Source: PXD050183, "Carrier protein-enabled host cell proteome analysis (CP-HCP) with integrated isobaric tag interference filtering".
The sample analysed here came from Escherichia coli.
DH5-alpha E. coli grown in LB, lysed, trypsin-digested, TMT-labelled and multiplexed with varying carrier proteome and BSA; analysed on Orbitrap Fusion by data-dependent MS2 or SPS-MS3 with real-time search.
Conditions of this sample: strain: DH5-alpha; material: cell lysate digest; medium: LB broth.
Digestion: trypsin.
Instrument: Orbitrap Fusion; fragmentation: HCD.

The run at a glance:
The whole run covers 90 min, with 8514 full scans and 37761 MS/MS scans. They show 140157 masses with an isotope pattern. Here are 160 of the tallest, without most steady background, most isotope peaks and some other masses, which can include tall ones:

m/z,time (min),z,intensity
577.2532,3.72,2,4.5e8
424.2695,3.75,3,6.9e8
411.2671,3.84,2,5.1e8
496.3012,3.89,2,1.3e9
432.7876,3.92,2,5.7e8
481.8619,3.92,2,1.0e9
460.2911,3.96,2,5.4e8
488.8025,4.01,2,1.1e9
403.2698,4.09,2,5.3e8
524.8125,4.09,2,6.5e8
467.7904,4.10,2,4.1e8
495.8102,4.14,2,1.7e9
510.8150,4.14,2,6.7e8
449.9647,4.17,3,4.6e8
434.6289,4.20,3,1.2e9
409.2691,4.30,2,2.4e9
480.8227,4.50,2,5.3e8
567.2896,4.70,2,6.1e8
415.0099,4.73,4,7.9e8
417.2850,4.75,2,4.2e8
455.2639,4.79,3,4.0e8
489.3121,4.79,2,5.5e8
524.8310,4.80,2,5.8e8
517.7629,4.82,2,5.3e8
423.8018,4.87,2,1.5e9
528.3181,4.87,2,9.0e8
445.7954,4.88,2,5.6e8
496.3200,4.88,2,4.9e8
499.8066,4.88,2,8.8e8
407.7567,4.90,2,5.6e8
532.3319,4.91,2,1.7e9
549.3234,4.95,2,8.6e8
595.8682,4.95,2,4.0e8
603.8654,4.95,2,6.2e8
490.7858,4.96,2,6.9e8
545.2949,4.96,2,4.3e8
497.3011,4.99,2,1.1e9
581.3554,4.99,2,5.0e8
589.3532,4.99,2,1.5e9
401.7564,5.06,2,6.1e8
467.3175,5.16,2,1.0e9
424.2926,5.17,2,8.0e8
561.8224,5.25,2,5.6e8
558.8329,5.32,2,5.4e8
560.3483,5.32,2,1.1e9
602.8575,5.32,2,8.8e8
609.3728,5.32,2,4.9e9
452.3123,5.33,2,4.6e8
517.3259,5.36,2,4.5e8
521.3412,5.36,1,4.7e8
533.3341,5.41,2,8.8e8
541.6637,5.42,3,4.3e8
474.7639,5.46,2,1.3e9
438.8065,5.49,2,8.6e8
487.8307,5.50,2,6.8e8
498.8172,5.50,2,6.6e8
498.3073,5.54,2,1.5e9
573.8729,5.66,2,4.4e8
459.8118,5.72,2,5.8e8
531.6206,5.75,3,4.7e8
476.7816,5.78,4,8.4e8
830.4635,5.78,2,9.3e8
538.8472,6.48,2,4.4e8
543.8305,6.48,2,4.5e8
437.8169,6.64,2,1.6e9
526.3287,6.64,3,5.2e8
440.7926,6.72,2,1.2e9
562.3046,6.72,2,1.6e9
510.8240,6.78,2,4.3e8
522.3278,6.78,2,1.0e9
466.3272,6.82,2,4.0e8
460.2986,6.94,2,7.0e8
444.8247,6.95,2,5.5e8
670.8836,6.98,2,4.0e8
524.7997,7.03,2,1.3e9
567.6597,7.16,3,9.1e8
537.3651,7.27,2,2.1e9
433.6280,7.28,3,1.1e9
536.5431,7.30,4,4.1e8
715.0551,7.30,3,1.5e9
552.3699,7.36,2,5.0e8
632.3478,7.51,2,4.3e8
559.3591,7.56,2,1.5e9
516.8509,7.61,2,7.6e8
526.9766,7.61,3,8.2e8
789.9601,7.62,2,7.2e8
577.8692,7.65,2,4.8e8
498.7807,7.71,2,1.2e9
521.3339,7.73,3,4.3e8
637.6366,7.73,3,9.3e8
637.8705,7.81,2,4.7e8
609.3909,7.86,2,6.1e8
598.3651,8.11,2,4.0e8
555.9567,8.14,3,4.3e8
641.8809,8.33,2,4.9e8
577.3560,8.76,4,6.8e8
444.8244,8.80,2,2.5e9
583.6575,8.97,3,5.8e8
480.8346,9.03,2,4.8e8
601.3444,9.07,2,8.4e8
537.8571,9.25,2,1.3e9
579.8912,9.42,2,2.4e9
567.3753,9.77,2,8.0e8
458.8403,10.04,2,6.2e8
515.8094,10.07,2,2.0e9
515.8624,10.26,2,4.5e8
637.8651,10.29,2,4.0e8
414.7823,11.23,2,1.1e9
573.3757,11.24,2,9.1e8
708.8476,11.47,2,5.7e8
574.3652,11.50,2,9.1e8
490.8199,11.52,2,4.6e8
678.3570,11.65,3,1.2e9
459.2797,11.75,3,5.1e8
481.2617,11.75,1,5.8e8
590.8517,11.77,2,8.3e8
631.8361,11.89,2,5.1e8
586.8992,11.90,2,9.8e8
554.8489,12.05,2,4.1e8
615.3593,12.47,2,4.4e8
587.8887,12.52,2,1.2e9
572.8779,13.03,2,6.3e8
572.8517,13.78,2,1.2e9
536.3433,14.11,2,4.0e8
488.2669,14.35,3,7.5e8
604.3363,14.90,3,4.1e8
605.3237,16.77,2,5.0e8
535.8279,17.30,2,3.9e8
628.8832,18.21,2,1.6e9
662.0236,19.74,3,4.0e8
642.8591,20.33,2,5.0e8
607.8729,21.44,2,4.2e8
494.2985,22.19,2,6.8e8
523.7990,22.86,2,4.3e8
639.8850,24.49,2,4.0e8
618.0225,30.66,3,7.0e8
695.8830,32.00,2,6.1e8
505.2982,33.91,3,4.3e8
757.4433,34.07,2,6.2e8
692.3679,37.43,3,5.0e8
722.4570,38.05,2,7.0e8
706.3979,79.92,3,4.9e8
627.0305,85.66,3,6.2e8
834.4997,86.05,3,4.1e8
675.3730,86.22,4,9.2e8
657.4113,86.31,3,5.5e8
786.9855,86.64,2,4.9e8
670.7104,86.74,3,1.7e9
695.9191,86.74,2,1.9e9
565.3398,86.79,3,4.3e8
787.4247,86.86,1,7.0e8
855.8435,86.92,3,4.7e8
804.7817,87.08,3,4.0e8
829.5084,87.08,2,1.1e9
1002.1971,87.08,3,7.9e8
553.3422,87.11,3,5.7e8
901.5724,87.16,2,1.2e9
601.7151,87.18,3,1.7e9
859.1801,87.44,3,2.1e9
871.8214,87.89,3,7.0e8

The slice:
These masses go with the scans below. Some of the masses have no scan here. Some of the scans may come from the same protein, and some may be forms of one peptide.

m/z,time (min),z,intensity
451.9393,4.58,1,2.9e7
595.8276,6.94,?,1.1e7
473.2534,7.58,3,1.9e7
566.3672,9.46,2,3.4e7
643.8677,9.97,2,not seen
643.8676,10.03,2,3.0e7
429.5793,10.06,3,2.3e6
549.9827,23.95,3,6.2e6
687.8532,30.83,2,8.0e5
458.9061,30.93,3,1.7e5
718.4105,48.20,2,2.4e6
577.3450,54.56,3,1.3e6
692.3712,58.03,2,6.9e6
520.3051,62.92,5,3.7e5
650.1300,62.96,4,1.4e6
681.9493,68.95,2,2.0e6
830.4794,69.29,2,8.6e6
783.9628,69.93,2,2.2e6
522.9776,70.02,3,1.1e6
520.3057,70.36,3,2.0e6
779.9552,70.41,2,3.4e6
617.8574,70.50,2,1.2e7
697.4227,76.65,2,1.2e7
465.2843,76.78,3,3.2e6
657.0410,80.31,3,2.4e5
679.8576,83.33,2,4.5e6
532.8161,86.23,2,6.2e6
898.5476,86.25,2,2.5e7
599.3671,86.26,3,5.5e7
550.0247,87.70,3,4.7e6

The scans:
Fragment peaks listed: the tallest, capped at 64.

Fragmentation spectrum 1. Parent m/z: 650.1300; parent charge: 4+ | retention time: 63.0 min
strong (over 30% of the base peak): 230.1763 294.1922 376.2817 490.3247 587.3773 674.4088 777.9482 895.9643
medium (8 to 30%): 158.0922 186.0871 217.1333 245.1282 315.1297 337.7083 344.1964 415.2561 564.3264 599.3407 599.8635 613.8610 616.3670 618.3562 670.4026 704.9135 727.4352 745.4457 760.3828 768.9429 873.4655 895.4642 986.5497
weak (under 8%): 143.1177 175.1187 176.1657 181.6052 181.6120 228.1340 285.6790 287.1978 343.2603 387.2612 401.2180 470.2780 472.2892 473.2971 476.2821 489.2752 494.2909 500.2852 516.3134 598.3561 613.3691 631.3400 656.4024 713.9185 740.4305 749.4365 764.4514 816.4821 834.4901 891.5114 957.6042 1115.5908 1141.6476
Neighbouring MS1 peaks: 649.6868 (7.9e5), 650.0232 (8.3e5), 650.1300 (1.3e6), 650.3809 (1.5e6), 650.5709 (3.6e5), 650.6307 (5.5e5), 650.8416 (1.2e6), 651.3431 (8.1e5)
Assigned peaks: y3 (587.3773), y3++ (294.1922), y4 (674.4088), y2 (490.3247), y1 (376.2817), b14++ (777.9482), b5 (727.4352), b10++ (613.8610), b2 (186.0871), y5 (745.4457), int PF-CO (217.1333), int PF (245.1282), b11++ (670.4026), b14-H2O++ (768.9429), b9++ (564.3264), y4++ (337.7083), b12-H2O++ (704.9135), a2 (158.0922), int PFV (344.1964), b12++ (713.9185), y4-H2O (656.4024), int PFVG (401.2180), y2-NH3 (473.2971), y3-NH3++ (285.6790), y6 (816.4821), b16++ (891.5114), b15++ (834.4901), b13++ (749.4365), int IN (228.1340), b13-H2O++ (740.4305), y14++ (764.4514)
Proposed peptide: GQPSK[TMT6plex]PFVGVLSAGINAASPNK[TMT6plex], very strong, 99%
Source protein: Maltose/maltodextrin-binding periplasmic protein (malE, P0AEY0)

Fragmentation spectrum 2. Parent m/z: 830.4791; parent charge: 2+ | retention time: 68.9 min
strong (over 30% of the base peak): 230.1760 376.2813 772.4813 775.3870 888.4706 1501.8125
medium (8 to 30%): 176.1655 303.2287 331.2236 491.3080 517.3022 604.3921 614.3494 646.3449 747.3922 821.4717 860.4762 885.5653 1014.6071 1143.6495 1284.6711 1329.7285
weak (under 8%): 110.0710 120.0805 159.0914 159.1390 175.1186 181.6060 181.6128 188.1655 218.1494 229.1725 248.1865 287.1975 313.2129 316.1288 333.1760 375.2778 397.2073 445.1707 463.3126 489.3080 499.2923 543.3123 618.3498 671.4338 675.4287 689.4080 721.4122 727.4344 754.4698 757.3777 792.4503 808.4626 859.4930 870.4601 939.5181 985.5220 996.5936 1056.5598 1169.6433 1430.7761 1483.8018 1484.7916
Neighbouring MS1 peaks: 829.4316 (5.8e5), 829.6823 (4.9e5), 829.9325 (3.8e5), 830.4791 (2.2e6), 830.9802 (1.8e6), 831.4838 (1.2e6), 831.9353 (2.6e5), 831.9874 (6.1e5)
Assigned peaks: b4 (775.3870), y5 (772.4813), y1 (376.2813), b5 (888.4706), b3 (646.3449), b1 (331.2236), a4 (747.3922), a5 (860.4762), y6 (885.5653), y2 (491.3080), b9 (1284.6711), a1 (303.2287), y3 (604.3921), b2 (517.3022), y9 (1329.7285), p-H2O++ (821.4717), y7 (1014.6071), y8 (1143.6495), a3 (618.3498), b7 (1056.5598), a2 (489.3080), b6 (985.5220), y4 (675.4287), int PALD (397.2073), b8 (1169.6433), int WEE (445.1707), y5-H2O (754.4698), int WE (316.1288), b2-H2O (499.2923), b5-H2O (870.4601), y7-H2O (996.5936), b4-H2O (757.3777), immonium W (159.0914)
Proposed peptide: [TMT6plex]-TWEEIPALDK[TMT6plex], very strong, 99%
Source protein: Maltose/maltodextrin-binding periplasmic protein (malE, P0AEY0)

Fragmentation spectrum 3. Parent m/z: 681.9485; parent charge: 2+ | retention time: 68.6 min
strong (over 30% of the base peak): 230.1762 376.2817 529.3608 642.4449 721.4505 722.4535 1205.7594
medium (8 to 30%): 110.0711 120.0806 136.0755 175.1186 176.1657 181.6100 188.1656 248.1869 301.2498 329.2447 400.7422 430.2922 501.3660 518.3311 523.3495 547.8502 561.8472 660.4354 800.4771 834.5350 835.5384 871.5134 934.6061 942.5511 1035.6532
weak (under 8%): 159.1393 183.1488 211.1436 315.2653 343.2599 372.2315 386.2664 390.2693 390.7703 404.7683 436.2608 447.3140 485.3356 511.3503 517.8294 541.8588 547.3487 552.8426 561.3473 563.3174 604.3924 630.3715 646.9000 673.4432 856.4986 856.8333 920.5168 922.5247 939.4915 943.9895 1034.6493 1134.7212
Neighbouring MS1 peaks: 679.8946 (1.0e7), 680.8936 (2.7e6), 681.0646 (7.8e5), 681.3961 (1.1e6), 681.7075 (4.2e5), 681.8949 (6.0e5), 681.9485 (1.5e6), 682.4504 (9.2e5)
Assigned peaks: y4 (721.4505), b3 (529.3608), y1 (376.2817), b4 (642.4449), b2 (430.2922), b1 (329.2447), a1 (301.2498), y5 (834.5350), y2 (523.3495), immonium F (120.0806), a3 (501.3660), b3-H2O (511.3503), y7++ (517.8294), y7 (1034.6493), p-NH3++ (673.4432)
Proposed peptide: [TMT6plex]-VTVLPTFK[TMT6plex], very strong, 99%
Source protein: Maltose/maltodextrin-binding periplasmic protein (malE, P0AEY0)

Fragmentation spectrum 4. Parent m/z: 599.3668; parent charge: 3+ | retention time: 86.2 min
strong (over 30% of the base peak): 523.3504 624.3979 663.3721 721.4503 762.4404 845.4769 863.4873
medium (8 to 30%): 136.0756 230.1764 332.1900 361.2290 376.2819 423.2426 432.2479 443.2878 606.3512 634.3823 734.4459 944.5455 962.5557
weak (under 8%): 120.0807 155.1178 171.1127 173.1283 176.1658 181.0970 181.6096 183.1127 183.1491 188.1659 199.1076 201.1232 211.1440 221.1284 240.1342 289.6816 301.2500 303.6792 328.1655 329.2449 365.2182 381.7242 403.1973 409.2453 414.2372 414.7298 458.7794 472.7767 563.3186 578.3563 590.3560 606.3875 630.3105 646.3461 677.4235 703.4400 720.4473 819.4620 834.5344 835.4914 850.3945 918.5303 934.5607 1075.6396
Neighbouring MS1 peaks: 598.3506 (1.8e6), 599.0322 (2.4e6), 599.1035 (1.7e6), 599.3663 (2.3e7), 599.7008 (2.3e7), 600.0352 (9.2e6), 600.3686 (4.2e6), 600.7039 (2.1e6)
Against scan 3, the neutral mass is about 433.20 Da heavier. Recurring here: that scan's b1, y1, y2, y4 and y5. Moved by the same mass: that scan's b2 to 863.4873 (b6 here), b3 to 962.5557 (b7 here), b4 to 1075.6396 (b8 here).
Assigned peaks: y4 (721.4503), b4 (663.3721), b6 (863.4873), b6-H2O (845.4769), y2 (523.3504), y3 (624.3979), b5 (762.4404), y1 (376.2819), b2 (443.2878), b7 (962.5557), y4++ (361.2290), b3 (606.3512), b7-H2O (944.5455), a5 (734.4459), immonium Y (136.0756), y5 (834.5344), b1 (329.2449), int PT-CO (171.1127), int PT (199.1076), y4-H2O (703.4400), int VT-H2O (183.1127), b8 (1075.6396), a3 (578.3563), a7 (934.5607), int VT (201.1232), int VT-CO (173.1283), y3-H2O (606.3875), a1 (301.2500), int PT-H2O (181.0970), a6 (835.4914), immonium F (120.0807), b4-NH3 (646.3461), int LP-CO (183.1491), int LP (211.1440)
Proposed peptide: [TMT6plex]-VNYGVTVLPTFK[TMT6plex], very strong, 99%
Source protein: Maltose/maltodextrin-binding periplasmic protein (malE, P0AEY0)

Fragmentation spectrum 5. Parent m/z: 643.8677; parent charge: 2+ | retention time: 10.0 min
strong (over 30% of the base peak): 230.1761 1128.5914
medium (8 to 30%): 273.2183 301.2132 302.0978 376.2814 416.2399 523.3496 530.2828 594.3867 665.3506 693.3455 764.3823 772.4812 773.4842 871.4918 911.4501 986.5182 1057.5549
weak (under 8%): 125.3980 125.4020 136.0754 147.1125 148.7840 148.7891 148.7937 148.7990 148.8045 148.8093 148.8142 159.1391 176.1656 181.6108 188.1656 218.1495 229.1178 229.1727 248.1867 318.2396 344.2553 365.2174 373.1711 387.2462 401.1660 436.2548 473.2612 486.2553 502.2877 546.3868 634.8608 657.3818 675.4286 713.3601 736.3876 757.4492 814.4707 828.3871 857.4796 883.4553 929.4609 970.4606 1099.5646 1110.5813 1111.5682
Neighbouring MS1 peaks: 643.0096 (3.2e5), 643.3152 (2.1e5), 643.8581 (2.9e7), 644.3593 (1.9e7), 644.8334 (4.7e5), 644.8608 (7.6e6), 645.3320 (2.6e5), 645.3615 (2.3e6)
Assigned peaks: b2 (416.2399), y1 (376.2814), y6 (871.4918), b6 (764.3823), b5 (693.3455), y2 (523.3496), a5 (665.3506), y7 (986.5182), y3 (594.3867), b1 (301.2132), b7 (911.4501), b4 (530.2828), a1 (273.2183), a7 (883.4553), a6 (736.3876), y4 (757.4492), b3 (473.2612), y5 (814.4707), p-H2O++ (634.8608), immonium Y (136.0754), y6++ (436.2548), a4 (502.2877)
Proposed peptide: [TMT6plex]-ADGGYAFK[TMT6plex], very strong, 99%
Source protein: Maltose/maltodextrin-binding periplasmic protein (malE, P0AEY0)

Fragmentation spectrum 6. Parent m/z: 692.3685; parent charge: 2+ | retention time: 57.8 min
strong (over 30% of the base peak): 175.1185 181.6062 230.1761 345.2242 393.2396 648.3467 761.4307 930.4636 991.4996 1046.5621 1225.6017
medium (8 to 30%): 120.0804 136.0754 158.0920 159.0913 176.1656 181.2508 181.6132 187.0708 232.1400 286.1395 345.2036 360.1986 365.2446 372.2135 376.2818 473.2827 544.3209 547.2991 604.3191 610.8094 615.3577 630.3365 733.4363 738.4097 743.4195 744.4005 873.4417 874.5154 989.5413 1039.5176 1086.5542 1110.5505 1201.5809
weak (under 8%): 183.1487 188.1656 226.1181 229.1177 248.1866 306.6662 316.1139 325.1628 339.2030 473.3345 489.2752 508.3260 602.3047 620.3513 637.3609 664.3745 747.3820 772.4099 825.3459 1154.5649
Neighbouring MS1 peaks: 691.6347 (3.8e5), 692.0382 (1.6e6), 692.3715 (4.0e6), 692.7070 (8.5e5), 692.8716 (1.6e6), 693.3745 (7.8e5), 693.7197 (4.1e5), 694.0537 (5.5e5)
Assigned peaks: y8 (991.4996), y1 (175.1185), y3 (345.2242), b1 (393.2396), a1 (365.2446), immonium Y (136.0754), b6 (1039.5176), int DAV (286.1395), b4 (738.4097), y1-NH3 (158.0920), b7 (1110.5505), immonium W (159.0913), immonium F (120.0804), b3 (637.3609), y6 (747.3820)
Proposed peptide: [TMT6plex]-YPFTWDAVR, very strong, 99%
Source protein: Maltose/maltodextrin-binding periplasmic protein (malE, P0AEY0)

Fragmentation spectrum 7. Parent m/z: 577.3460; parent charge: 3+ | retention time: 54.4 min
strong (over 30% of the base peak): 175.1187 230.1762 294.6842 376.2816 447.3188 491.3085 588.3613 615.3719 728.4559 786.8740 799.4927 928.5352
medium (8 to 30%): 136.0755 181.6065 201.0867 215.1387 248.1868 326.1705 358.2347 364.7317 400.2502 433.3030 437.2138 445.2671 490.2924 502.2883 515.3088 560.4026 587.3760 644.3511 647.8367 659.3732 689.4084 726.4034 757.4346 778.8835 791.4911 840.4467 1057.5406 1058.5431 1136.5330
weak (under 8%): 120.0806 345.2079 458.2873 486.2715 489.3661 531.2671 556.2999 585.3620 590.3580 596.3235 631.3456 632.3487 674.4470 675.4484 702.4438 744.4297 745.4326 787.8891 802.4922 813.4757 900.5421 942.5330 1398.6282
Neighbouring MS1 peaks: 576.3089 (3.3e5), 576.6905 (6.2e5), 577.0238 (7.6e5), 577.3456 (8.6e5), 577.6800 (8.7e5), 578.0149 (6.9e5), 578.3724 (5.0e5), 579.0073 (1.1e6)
Assigned peaks: y3 (588.3613), y1 (376.2816), b4 (615.3719), b7 (928.5352), b5 (728.4559), y3++ (294.6842), b6 (799.4927), y2 (491.3085), y4 (689.4084), b3 (502.2883), a4 (587.3760), int AE (201.0867), b1 (358.2347), b2 (445.2671), y4++ (345.2079), y5 (802.4922), a7 (900.5421)
Proposed peptide: [TMT6plex]-QSGLLAEITPDK[TMT6plex], very strong, 99%
Source protein: Maltose/maltodextrin-binding periplasmic protein (malE, P0AEY0)

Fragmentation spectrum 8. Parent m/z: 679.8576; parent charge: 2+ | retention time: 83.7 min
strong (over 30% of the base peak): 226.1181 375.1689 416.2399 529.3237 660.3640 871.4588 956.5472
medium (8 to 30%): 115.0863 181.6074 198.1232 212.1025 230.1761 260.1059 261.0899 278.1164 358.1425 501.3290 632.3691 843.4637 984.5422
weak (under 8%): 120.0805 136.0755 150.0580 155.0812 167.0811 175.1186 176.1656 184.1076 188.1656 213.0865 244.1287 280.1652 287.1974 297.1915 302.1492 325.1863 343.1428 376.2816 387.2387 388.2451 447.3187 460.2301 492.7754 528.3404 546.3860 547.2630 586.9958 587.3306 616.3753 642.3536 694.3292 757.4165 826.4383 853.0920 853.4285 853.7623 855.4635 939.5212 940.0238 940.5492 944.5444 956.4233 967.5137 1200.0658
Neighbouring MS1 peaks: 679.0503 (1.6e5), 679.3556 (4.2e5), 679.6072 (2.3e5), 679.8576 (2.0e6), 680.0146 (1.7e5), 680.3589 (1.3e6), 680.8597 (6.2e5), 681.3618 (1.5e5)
Assigned peaks: b6 (871.4588), b4 (660.3640), int PQ (226.1181), y3 (375.1689), b3 (529.3237), b2 (416.2399), a7 (956.5472), a6 (843.4637), b7 (984.5422), y2-H2O (260.1059), y3-NH3 (358.1425), y2-NH3 (261.0899), int PQ-CO (198.1232), y2 (278.1164), int PN (212.1025), a3 (501.3290), a4 (632.3691), b5 (757.4165), a2 (388.2451), b6-H2O (853.4285), int PNI (325.1863), int MPN (343.1428), b7-NH3 (967.5137), int PN-CO (184.1076), y1 (150.0580), b4-H2O (642.3536)
Proposed peptide: [TMT6plex]-GEIMPNIPQM, very strong, 99%
Source protein: Maltose/maltodextrin-binding periplasmic protein (malE, P0AEY0)

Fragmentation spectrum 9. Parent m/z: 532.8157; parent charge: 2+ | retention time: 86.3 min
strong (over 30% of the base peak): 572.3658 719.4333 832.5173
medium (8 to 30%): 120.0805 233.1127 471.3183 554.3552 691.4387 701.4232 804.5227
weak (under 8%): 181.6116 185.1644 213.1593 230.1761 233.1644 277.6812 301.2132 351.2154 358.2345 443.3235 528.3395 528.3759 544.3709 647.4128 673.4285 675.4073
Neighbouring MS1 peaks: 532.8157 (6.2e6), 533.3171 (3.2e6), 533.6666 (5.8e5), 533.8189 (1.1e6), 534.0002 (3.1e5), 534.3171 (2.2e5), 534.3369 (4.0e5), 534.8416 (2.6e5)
Assigned peaks: b5 (719.4333), b4 (572.3658), b6 (832.5173), b4-H2O (554.3552), a5 (691.4387), immonium F (120.0805), b5-H2O (701.4232), y2 (233.1127), b3 (471.3183), a6 (804.5227), b2 (358.2345), a3 (443.3235), a4 (544.3709), b1 (301.2132)
Proposed peptide: [TMT6plex]-AGLTFLVD, very strong, 99%
Source protein: Maltose/maltodextrin-binding periplasmic protein (malE, P0AEY0)

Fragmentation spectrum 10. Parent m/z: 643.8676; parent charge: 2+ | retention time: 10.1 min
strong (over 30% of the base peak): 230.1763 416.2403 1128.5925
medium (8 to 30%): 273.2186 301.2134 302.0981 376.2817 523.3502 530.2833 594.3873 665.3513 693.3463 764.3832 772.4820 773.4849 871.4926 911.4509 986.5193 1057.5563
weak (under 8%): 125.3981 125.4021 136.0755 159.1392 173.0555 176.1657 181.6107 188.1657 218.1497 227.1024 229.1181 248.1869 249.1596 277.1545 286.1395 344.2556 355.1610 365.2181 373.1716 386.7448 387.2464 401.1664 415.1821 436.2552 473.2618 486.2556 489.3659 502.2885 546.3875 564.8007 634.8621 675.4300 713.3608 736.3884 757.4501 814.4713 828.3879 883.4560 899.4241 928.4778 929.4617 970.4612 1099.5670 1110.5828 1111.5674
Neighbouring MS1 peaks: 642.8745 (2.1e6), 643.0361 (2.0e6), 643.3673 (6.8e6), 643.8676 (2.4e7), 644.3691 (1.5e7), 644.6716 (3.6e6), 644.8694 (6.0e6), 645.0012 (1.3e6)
Same precursor as scan 5 and at about the same time. Recurring here: that scan's y1, y2, y3, y4, y5, y6, y6++ and y7.
Assigned peaks: b2 (416.2403), y1 (376.2817), y6 (871.4926), b6 (764.3832), b5 (693.3463), y2 (523.3502), a5 (665.3513), y3 (594.3873), y7 (986.5193), b7 (911.4509), b1 (301.2134), b4 (530.2833), a1 (273.2186), a6 (736.3884), a7 (883.4560), b3 (473.2618), y4 (757.4501), y5 (814.4713), p-H2O++ (634.8621), immonium Y (136.0755), y6++ (436.2552), a4 (502.2885)
Proposed peptide: [TMT6plex]-ADGGYAFK[TMT6plex], very strong, 99%
Source protein: Maltose/maltodextrin-binding periplasmic protein (malE, P0AEY0)

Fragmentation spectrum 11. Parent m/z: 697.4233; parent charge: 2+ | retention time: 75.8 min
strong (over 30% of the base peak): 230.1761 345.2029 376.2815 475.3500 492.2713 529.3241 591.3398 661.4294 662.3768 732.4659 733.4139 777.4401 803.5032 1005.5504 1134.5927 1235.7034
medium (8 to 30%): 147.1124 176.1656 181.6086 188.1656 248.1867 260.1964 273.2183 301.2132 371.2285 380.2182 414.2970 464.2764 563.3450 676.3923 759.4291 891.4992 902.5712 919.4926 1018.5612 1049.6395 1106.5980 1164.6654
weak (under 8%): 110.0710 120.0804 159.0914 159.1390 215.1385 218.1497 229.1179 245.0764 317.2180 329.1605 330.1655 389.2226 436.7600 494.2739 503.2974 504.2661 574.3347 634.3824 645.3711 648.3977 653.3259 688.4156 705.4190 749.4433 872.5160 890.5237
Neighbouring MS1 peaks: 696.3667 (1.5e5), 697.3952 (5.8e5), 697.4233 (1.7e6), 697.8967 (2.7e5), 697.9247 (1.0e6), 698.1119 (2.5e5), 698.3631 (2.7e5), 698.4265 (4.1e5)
Assigned peaks: b5 (733.4139), y1 (376.2815), b1 (345.2029), b2 (492.2713), b4 (662.3768), b3 (591.3398), y5 (803.5032), y2 (475.3500), y4 (732.4659), y3 (661.4294), b6 (919.4926), a2 (464.2764), b7 (1018.5612), a3 (563.3450), y7 (1049.6395), y6 (902.5712), a6 (891.4992), immonium F (120.0804), int FVAA (389.2226), a5 (705.4190), p-H2O++ (688.4156), immonium W (159.0914), a4 (634.3824)
Proposed peptide: [TMT6plex]-DFVAAWVK[TMT6plex], very strong, 99%
Source protein: Catalase-peroxidase 1 (katG1, Q7A978) (or a close relative)

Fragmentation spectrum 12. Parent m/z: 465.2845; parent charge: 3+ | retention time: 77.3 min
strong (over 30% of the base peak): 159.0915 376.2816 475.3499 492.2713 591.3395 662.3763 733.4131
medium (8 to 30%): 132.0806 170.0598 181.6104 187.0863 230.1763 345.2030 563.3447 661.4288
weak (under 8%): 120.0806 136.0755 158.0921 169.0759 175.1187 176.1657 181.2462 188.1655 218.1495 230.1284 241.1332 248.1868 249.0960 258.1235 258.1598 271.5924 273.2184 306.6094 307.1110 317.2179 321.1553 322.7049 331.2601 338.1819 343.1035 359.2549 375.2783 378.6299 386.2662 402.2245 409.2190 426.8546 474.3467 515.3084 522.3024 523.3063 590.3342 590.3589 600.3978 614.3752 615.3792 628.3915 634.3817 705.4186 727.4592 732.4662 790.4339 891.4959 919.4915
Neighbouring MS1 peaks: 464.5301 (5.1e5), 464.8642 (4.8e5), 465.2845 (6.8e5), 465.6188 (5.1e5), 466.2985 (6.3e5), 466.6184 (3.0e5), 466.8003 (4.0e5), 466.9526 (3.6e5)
Same neutral mass as scan 11, at another charge, but 2 min later. Recurring here: scan 11's b3, b4, b5, b6, y1, y2, y3 and y4.
Assigned peaks: y1 (376.2816), immonium W (159.0915), y2 (475.3499), b4 (662.3763), b3 (591.3395), b2 (492.2713), b5 (733.4131), b1 (345.2030), y3 (661.4288), a3 (563.3447), y3-NH3++ (322.7049), a5 (705.4186), a4 (634.3817), immonium F (120.0806), y4 (732.4662), int AW (258.1235), a6 (891.4959), b6 (919.4915), y1-NH3 (359.2549)
Proposed peptide: [TMT6plex]-DFVAAWVK[TMT6plex], very strong, 99%
Source protein: Catalase-peroxidase 1 (katG1, Q7A978) (or a close relative)

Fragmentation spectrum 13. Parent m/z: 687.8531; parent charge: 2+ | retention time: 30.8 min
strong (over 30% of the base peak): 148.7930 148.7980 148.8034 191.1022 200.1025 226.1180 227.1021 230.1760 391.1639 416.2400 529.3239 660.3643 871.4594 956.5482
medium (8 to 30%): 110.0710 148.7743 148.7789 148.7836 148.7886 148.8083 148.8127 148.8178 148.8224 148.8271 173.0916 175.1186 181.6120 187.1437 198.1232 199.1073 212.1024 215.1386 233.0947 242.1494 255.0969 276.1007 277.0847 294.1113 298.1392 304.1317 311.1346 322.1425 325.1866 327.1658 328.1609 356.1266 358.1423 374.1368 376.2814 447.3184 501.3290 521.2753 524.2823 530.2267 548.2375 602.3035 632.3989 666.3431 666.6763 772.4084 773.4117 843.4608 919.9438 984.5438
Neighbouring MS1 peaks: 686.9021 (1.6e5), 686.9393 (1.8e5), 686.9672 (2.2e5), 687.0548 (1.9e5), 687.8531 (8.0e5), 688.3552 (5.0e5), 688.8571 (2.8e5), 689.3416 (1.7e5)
Against scan 8, the neutral mass is about 15.99 Da heavier. The peaks in common include scan 8's b2, b3, b4, b6 and b7. Shifted by that mass: that scan's y2 to 294.1113, y3 to 391.1639.
Assigned peaks: y3 (391.1639), b6 (871.4594), b4 (660.3643), b3 (529.3239), a7 (956.5482), b2 (416.2400), a6 (843.4608), y2-H2O (276.1007), int PNI (325.1866), b7 (984.5438), y3-CH4SO (327.1658), y2-NH3 (277.0847), y3-NH3 (374.1368), y2 (294.1113), a3 (501.3290)
Proposed peptide: [TMT6plex]-GEIMPNIPQM[Oxidation], very strong, 99%
Source protein: Maltose/maltodextrin-binding periplasmic protein (malE, P0AEY0)

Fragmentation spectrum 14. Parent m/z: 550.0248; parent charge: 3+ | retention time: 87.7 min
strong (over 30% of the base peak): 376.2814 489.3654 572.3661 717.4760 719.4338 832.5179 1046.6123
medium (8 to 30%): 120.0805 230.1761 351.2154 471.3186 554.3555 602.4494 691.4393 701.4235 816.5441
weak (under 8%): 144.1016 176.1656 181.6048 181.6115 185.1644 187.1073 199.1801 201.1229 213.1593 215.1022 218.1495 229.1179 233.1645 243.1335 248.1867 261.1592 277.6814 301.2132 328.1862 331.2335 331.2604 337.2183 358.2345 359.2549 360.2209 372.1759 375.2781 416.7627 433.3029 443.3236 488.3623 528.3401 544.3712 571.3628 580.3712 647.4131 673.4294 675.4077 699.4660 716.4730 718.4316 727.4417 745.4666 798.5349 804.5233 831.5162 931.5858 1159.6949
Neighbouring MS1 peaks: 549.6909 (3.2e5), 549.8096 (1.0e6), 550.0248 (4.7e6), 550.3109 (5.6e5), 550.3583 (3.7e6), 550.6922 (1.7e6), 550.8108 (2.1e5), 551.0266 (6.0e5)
Against scan 9, this peptide measures about 583.44 Da heavier. Shared peaks include that scan's b1, b2, b3, b4, b5 and b6. Shifted by that mass: scan 9's y2 to 816.5441 (y5 here).
Assigned peaks: b5 (719.4338), y1 (376.2814), y2 (489.3654), b4 (572.3661), b6 (832.5179), y4 (717.4760), b8 (1046.6123), y3 (602.4494), immonium F (120.0805), b4-H2O (554.3555), a5 (691.4393), y5 (816.5441), b3 (471.3186), b5-H2O (701.4235), int DL-CO (201.1229), a6 (804.5233), b2 (358.2345), int VD (215.1022), a3 (443.3236), b7 (931.5858), y8-H2O++ (580.3712), int LV-CO (185.1644), a4 (544.3712), b1 (301.2132), int DL (229.1179), y4-H2O (699.4660), int LV (213.1593), y1-NH3 (359.2549), y5-H2O (798.5349), int VD-CO (187.1073), b9 (1159.6949)
Proposed peptide: [TMT6plex]-AGLTFLVDLIK[TMT6plex], very strong, 99%
Source protein: Maltose/maltodextrin-binding periplasmic protein (malE, P0AEY0)

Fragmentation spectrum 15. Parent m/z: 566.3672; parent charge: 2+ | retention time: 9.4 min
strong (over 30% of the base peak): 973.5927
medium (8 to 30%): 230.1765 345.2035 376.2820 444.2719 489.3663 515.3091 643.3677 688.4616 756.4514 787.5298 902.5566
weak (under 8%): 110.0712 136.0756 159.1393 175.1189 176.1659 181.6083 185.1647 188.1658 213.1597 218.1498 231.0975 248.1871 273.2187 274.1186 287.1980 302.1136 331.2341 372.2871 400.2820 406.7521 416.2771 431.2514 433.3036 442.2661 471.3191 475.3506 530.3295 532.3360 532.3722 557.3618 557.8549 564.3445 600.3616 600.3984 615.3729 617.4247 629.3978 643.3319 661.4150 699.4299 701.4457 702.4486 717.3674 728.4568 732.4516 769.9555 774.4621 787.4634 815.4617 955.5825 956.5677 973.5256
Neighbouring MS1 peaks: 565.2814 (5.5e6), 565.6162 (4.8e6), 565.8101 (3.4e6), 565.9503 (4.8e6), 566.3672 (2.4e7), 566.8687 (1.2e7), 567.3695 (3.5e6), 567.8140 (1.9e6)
Assigned peaks: y1 (376.2820), b6 (756.4514), y2-NH3 (416.2771), p-NH3++ (557.8549), p-H2O++ (557.3618), b4 (600.3616), y2 (433.3036), a6 (728.4568), b1 (287.1980), b3 (471.3191), y3 (532.3722), b5 (699.4299), b2 (400.2820), y5 (732.4516), y4 (661.4150), a2 (372.2871)
Proposed peptide: [TMT6plex]-GLAEVGK[TMT6plex], moderate, 75%
Source protein: Maltose/maltodextrin-binding periplasmic protein (malE, P0AEY0), if the peptide is right

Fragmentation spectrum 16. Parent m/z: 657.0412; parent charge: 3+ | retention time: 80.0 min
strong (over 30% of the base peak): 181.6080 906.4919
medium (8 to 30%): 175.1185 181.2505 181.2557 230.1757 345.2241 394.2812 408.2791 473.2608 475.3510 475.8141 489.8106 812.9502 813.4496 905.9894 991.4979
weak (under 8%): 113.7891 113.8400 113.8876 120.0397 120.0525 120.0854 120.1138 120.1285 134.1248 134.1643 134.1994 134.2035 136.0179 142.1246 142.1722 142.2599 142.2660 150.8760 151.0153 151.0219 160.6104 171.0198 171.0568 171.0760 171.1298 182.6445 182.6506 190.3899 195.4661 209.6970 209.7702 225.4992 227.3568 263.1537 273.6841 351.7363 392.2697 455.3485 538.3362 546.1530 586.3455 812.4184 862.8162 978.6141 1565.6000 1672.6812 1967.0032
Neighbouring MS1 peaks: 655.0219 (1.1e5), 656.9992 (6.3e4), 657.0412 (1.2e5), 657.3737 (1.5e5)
Against scan 6, the neutral mass is about 585.38 Da heavier. The peaks in common include that scan's y1, y3 and y8. Shifted by that mass: scan 6's b1 to 978.6141 (b4 here).
Assigned peaks: y8 (991.4979), b4++ (489.8106), y3 (345.2241), b9++ iso1 (813.4496), y1 (175.1185), b9++ (812.9502), b3++ (408.2791), b5++ (538.3362), b4 (978.6141), b2++ (351.7363)
Proposed peptide: [TMT6plex]-DK[TMT6plex]LYPFTWDAVR, very strong, 98%
Source protein: Maltose/maltodextrin-binding periplasmic protein (malE, P0AEY0)

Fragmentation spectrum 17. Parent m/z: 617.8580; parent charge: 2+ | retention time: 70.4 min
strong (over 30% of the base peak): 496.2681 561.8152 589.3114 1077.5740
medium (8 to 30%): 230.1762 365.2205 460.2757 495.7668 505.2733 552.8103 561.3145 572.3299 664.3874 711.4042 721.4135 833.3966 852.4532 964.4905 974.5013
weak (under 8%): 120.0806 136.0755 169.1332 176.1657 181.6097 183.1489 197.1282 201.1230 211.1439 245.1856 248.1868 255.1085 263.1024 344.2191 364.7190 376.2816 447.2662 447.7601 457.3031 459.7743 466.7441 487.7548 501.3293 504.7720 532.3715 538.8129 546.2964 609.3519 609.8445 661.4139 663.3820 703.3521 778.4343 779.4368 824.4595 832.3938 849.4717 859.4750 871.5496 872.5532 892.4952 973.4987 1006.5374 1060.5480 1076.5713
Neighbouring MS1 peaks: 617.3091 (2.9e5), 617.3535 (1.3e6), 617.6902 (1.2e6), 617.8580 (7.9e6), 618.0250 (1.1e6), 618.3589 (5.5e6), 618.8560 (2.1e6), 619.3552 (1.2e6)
Assigned peaks: b6++ (495.7668), b3 (572.3299), b4-NH3 (711.4042), immonium F (120.0806), b4++ (364.7190), b1 (344.2191), b6-NH3 (973.4987), b2 (457.3031), y5 (663.3820), p-NH3++ (609.3519), y2 (245.1856)
Proposed peptide: [TMT6plex]-NLDRFDLL, weak, 40%
Source protein: Catalase-peroxidase 1 (katG1, Q7A978) (or a close relative), if the peptide is right

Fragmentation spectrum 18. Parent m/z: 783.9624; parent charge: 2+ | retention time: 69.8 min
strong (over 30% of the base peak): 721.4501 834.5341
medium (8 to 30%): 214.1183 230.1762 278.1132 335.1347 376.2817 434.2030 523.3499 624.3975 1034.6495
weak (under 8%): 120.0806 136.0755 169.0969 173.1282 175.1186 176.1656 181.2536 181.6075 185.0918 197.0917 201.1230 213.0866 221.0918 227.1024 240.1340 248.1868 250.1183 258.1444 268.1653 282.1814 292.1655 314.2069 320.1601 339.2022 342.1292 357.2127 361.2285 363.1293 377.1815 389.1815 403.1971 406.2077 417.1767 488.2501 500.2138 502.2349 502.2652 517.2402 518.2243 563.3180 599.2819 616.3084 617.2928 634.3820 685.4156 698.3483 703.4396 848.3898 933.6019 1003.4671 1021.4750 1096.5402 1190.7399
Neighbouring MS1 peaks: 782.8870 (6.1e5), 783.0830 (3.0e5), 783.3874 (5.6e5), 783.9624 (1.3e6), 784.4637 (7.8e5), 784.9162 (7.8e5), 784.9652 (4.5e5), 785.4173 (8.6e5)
Compared with scan 4, the neutral mass is about 229.17 Da lighter. The peaks in common include scan 4's y1, y2, y3, y4 and y5. Moved by the same mass: scan 4's b2 to 214.1183, b3 to 377.1815, b4 to 434.2030.
Assigned peaks: y4 (721.4501), y5 (834.5341), y7 (1034.6495), y1 (376.2817), y2 (523.3499), b2 (214.1183), int NYG (335.1347), int NY (278.1132), y3 (624.3975), b4 (434.2030), y6 (933.6019), b4-NH3 (417.1767), immonium Y (136.0755), int VT (201.1230), b6-H2O (616.3084), int YG (221.0918), y4-H2O (703.4396), b3 (377.1815), y9 (1190.7399), b6-NH3 (617.2928), int NY-CO (250.1183), int YGV (320.1601), int VT-CO (173.1282), a4 (406.2077), b2-NH3 (197.0917), immonium F (120.0806), int GVT-H2O (240.1340), int GVTV (357.2127), int GVT (258.1444), int TVL (314.2069)
Proposed peptide: VNYGVTVLPTFK[TMT6plex], very strong, 99%
Source protein: Maltose/maltodextrin-binding periplasmic protein (malE, P0AEY0)

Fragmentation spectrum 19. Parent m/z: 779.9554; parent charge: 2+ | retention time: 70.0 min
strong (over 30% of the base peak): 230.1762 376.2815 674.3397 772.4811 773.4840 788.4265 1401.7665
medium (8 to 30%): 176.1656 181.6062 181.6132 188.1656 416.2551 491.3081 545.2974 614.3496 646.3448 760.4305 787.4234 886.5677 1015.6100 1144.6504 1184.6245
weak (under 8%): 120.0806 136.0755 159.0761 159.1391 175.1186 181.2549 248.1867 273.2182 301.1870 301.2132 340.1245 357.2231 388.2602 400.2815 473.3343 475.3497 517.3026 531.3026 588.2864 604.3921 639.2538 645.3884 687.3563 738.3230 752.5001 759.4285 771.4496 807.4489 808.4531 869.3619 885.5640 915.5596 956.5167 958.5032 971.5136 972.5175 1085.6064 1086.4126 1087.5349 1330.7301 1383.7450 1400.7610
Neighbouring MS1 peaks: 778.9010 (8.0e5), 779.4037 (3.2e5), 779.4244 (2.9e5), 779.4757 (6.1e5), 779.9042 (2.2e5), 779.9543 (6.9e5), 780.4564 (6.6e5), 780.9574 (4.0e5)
Against scan 2, this peptide measures about 101.05 Da lighter. Shared peaks include scan 2's y1, y2, y3, y5 and y6. Moved by the same mass: that scan's b2 to 416.2551 (b1 here), b3 to 545.2974 (b2 here), b4 to 674.3397 (b3 here), b5 to 787.4234 (b4 here).
Assigned peaks: y1 (376.2815), b3 (674.3397), y5 (772.4811), b4 (787.4234), b2 (545.2974), b1 (416.2551), a3 (646.3448), y2 (491.3081), a1 (388.2602), y3 (604.3921), a4 (759.4285), y6 (885.5640), p-NH3++ (771.4496), a2 (517.3026)
Proposed peptide: [TMT6plex]-WEEIPALDK[TMT6plex], very strong, 99%
Source protein: Maltose/maltodextrin-binding periplasmic protein (malE, P0AEY0)

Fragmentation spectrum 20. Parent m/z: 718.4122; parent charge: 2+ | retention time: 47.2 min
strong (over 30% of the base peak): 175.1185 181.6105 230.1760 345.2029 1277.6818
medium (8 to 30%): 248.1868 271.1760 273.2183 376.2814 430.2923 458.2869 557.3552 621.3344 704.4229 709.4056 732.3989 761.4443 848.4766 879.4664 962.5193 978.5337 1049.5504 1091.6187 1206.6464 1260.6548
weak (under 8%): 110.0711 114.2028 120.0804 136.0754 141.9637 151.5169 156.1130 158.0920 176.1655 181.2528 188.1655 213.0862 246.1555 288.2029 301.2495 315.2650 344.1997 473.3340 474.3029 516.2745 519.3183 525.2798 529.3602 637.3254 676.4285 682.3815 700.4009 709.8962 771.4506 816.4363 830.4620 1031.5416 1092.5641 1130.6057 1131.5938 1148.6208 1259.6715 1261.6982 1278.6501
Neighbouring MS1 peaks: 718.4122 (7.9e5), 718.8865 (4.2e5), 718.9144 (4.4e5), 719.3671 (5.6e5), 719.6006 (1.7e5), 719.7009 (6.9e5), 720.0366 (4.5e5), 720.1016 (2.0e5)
Assigned peaks: b1 (345.2029), y1 (175.1185), b2 (458.2869), b3 (557.3552), y10 (1091.6187), y8 (879.4664), y9 (978.5337), p-H2O++ (709.4056), b8 (1049.5504), b4 (704.4229), y7 (732.3989), a2 (430.2923), y2-NH3 (271.1760), b5 (761.4443), b6 (848.4766), b7 (962.5193), immonium F (120.0804), b9 (1148.6208), y1-NH3 (158.0920), b8-H2O (1031.5416), b10 (1261.6982), y2 (288.2029), b9-H2O (1130.6057), a4 (676.4285), b6-H2O (830.4620), p-NH3++ (709.8962), a3 (529.3602), b9-NH3 (1131.5938), y4 (474.3029)
Proposed peptide: [TMT6plex]-DLVFGSNSVLR, very strong, 99%
Source protein: Catalase-peroxidase 1 (katG1, Q7A978) (or a close relative)

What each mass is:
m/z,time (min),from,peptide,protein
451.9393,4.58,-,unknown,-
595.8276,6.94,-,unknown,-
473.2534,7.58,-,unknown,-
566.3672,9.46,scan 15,[TMT6plex]-GLAEVGK[TMT6plex] (uncertain),"malE, if the peptide is right"
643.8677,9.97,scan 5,[TMT6plex]-ADGGYAFK[TMT6plex],malE
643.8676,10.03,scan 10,[TMT6plex]-ADGGYAFK[TMT6plex],malE
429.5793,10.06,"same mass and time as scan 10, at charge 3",[TMT6plex]-ADGGYAFK[TMT6plex],malE
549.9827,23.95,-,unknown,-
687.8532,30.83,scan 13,[TMT6plex]-GEIMPNIPQM[Oxidation],malE
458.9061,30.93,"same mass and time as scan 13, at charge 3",[TMT6plex]-GEIMPNIPQM[Oxidation],malE
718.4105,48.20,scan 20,[TMT6plex]-DLVFGSNSVLR,katG1 (or a close relative)
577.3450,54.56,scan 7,[TMT6plex]-QSGLLAEITPDK[TMT6plex],malE
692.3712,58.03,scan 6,[TMT6plex]-YPFTWDAVR,malE
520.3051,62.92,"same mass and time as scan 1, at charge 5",GQPSK[TMT6plex]PFVGVLSAGINAASPNK[TMT6plex],malE
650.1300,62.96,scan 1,GQPSK[TMT6plex]PFVGVLSAGINAASPNK[TMT6plex],malE
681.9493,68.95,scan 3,[TMT6plex]-VTVLPTFK[TMT6plex],malE
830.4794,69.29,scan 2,[TMT6plex]-TWEEIPALDK[TMT6plex],malE
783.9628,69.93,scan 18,VNYGVTVLPTFK[TMT6plex],malE
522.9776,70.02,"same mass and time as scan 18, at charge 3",VNYGVTVLPTFK[TMT6plex],malE
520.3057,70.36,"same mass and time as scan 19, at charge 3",[TMT6plex]-WEEIPALDK[TMT6plex],malE
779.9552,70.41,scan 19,[TMT6plex]-WEEIPALDK[TMT6plex],malE
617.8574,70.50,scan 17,[TMT6plex]-NLDRFDLL (only a guess),"katG1 (or a close relative), if the peptide is right"
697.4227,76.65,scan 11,[TMT6plex]-DFVAAWVK[TMT6plex],katG1 (or a close relative)
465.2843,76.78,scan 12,[TMT6plex]-DFVAAWVK[TMT6plex],katG1 (or a close relative)
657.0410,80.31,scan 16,[TMT6plex]-DK[TMT6plex]LYPFTWDAVR,malE
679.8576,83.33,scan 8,[TMT6plex]-GEIMPNIPQM,malE
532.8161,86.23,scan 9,[TMT6plex]-AGLTFLVD,malE
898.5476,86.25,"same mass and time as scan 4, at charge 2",[TMT6plex]-VNYGVTVLPTFK[TMT6plex],malE
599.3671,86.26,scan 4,[TMT6plex]-VNYGVTVLPTFK[TMT6plex],malE
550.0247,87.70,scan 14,[TMT6plex]-AGLTFLVDLIK[TMT6plex],malE

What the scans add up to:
- Scans 1, 2, 3, 4, 5, 6, 7, 8, 9, 10, 13, 14, 16, 18 and 19: 12 peptides of Maltose/maltodextrin-binding periplasmic protein (malE, P0AEY0). These scans cover residues 98-109, 113-124, 154-163, 189-196, 216-226, 266-299 and 353-362 of its 396 residues. Scan 15 may belong here too.
- Scans 11, 12 and 20: 2 peptides of Catalase-peroxidase 1 (katG1, Q7A978). These scans cover residues 681-691 and 709-716 of its 726 residues. Each could also come from a close relative. Scan 17 may belong here too.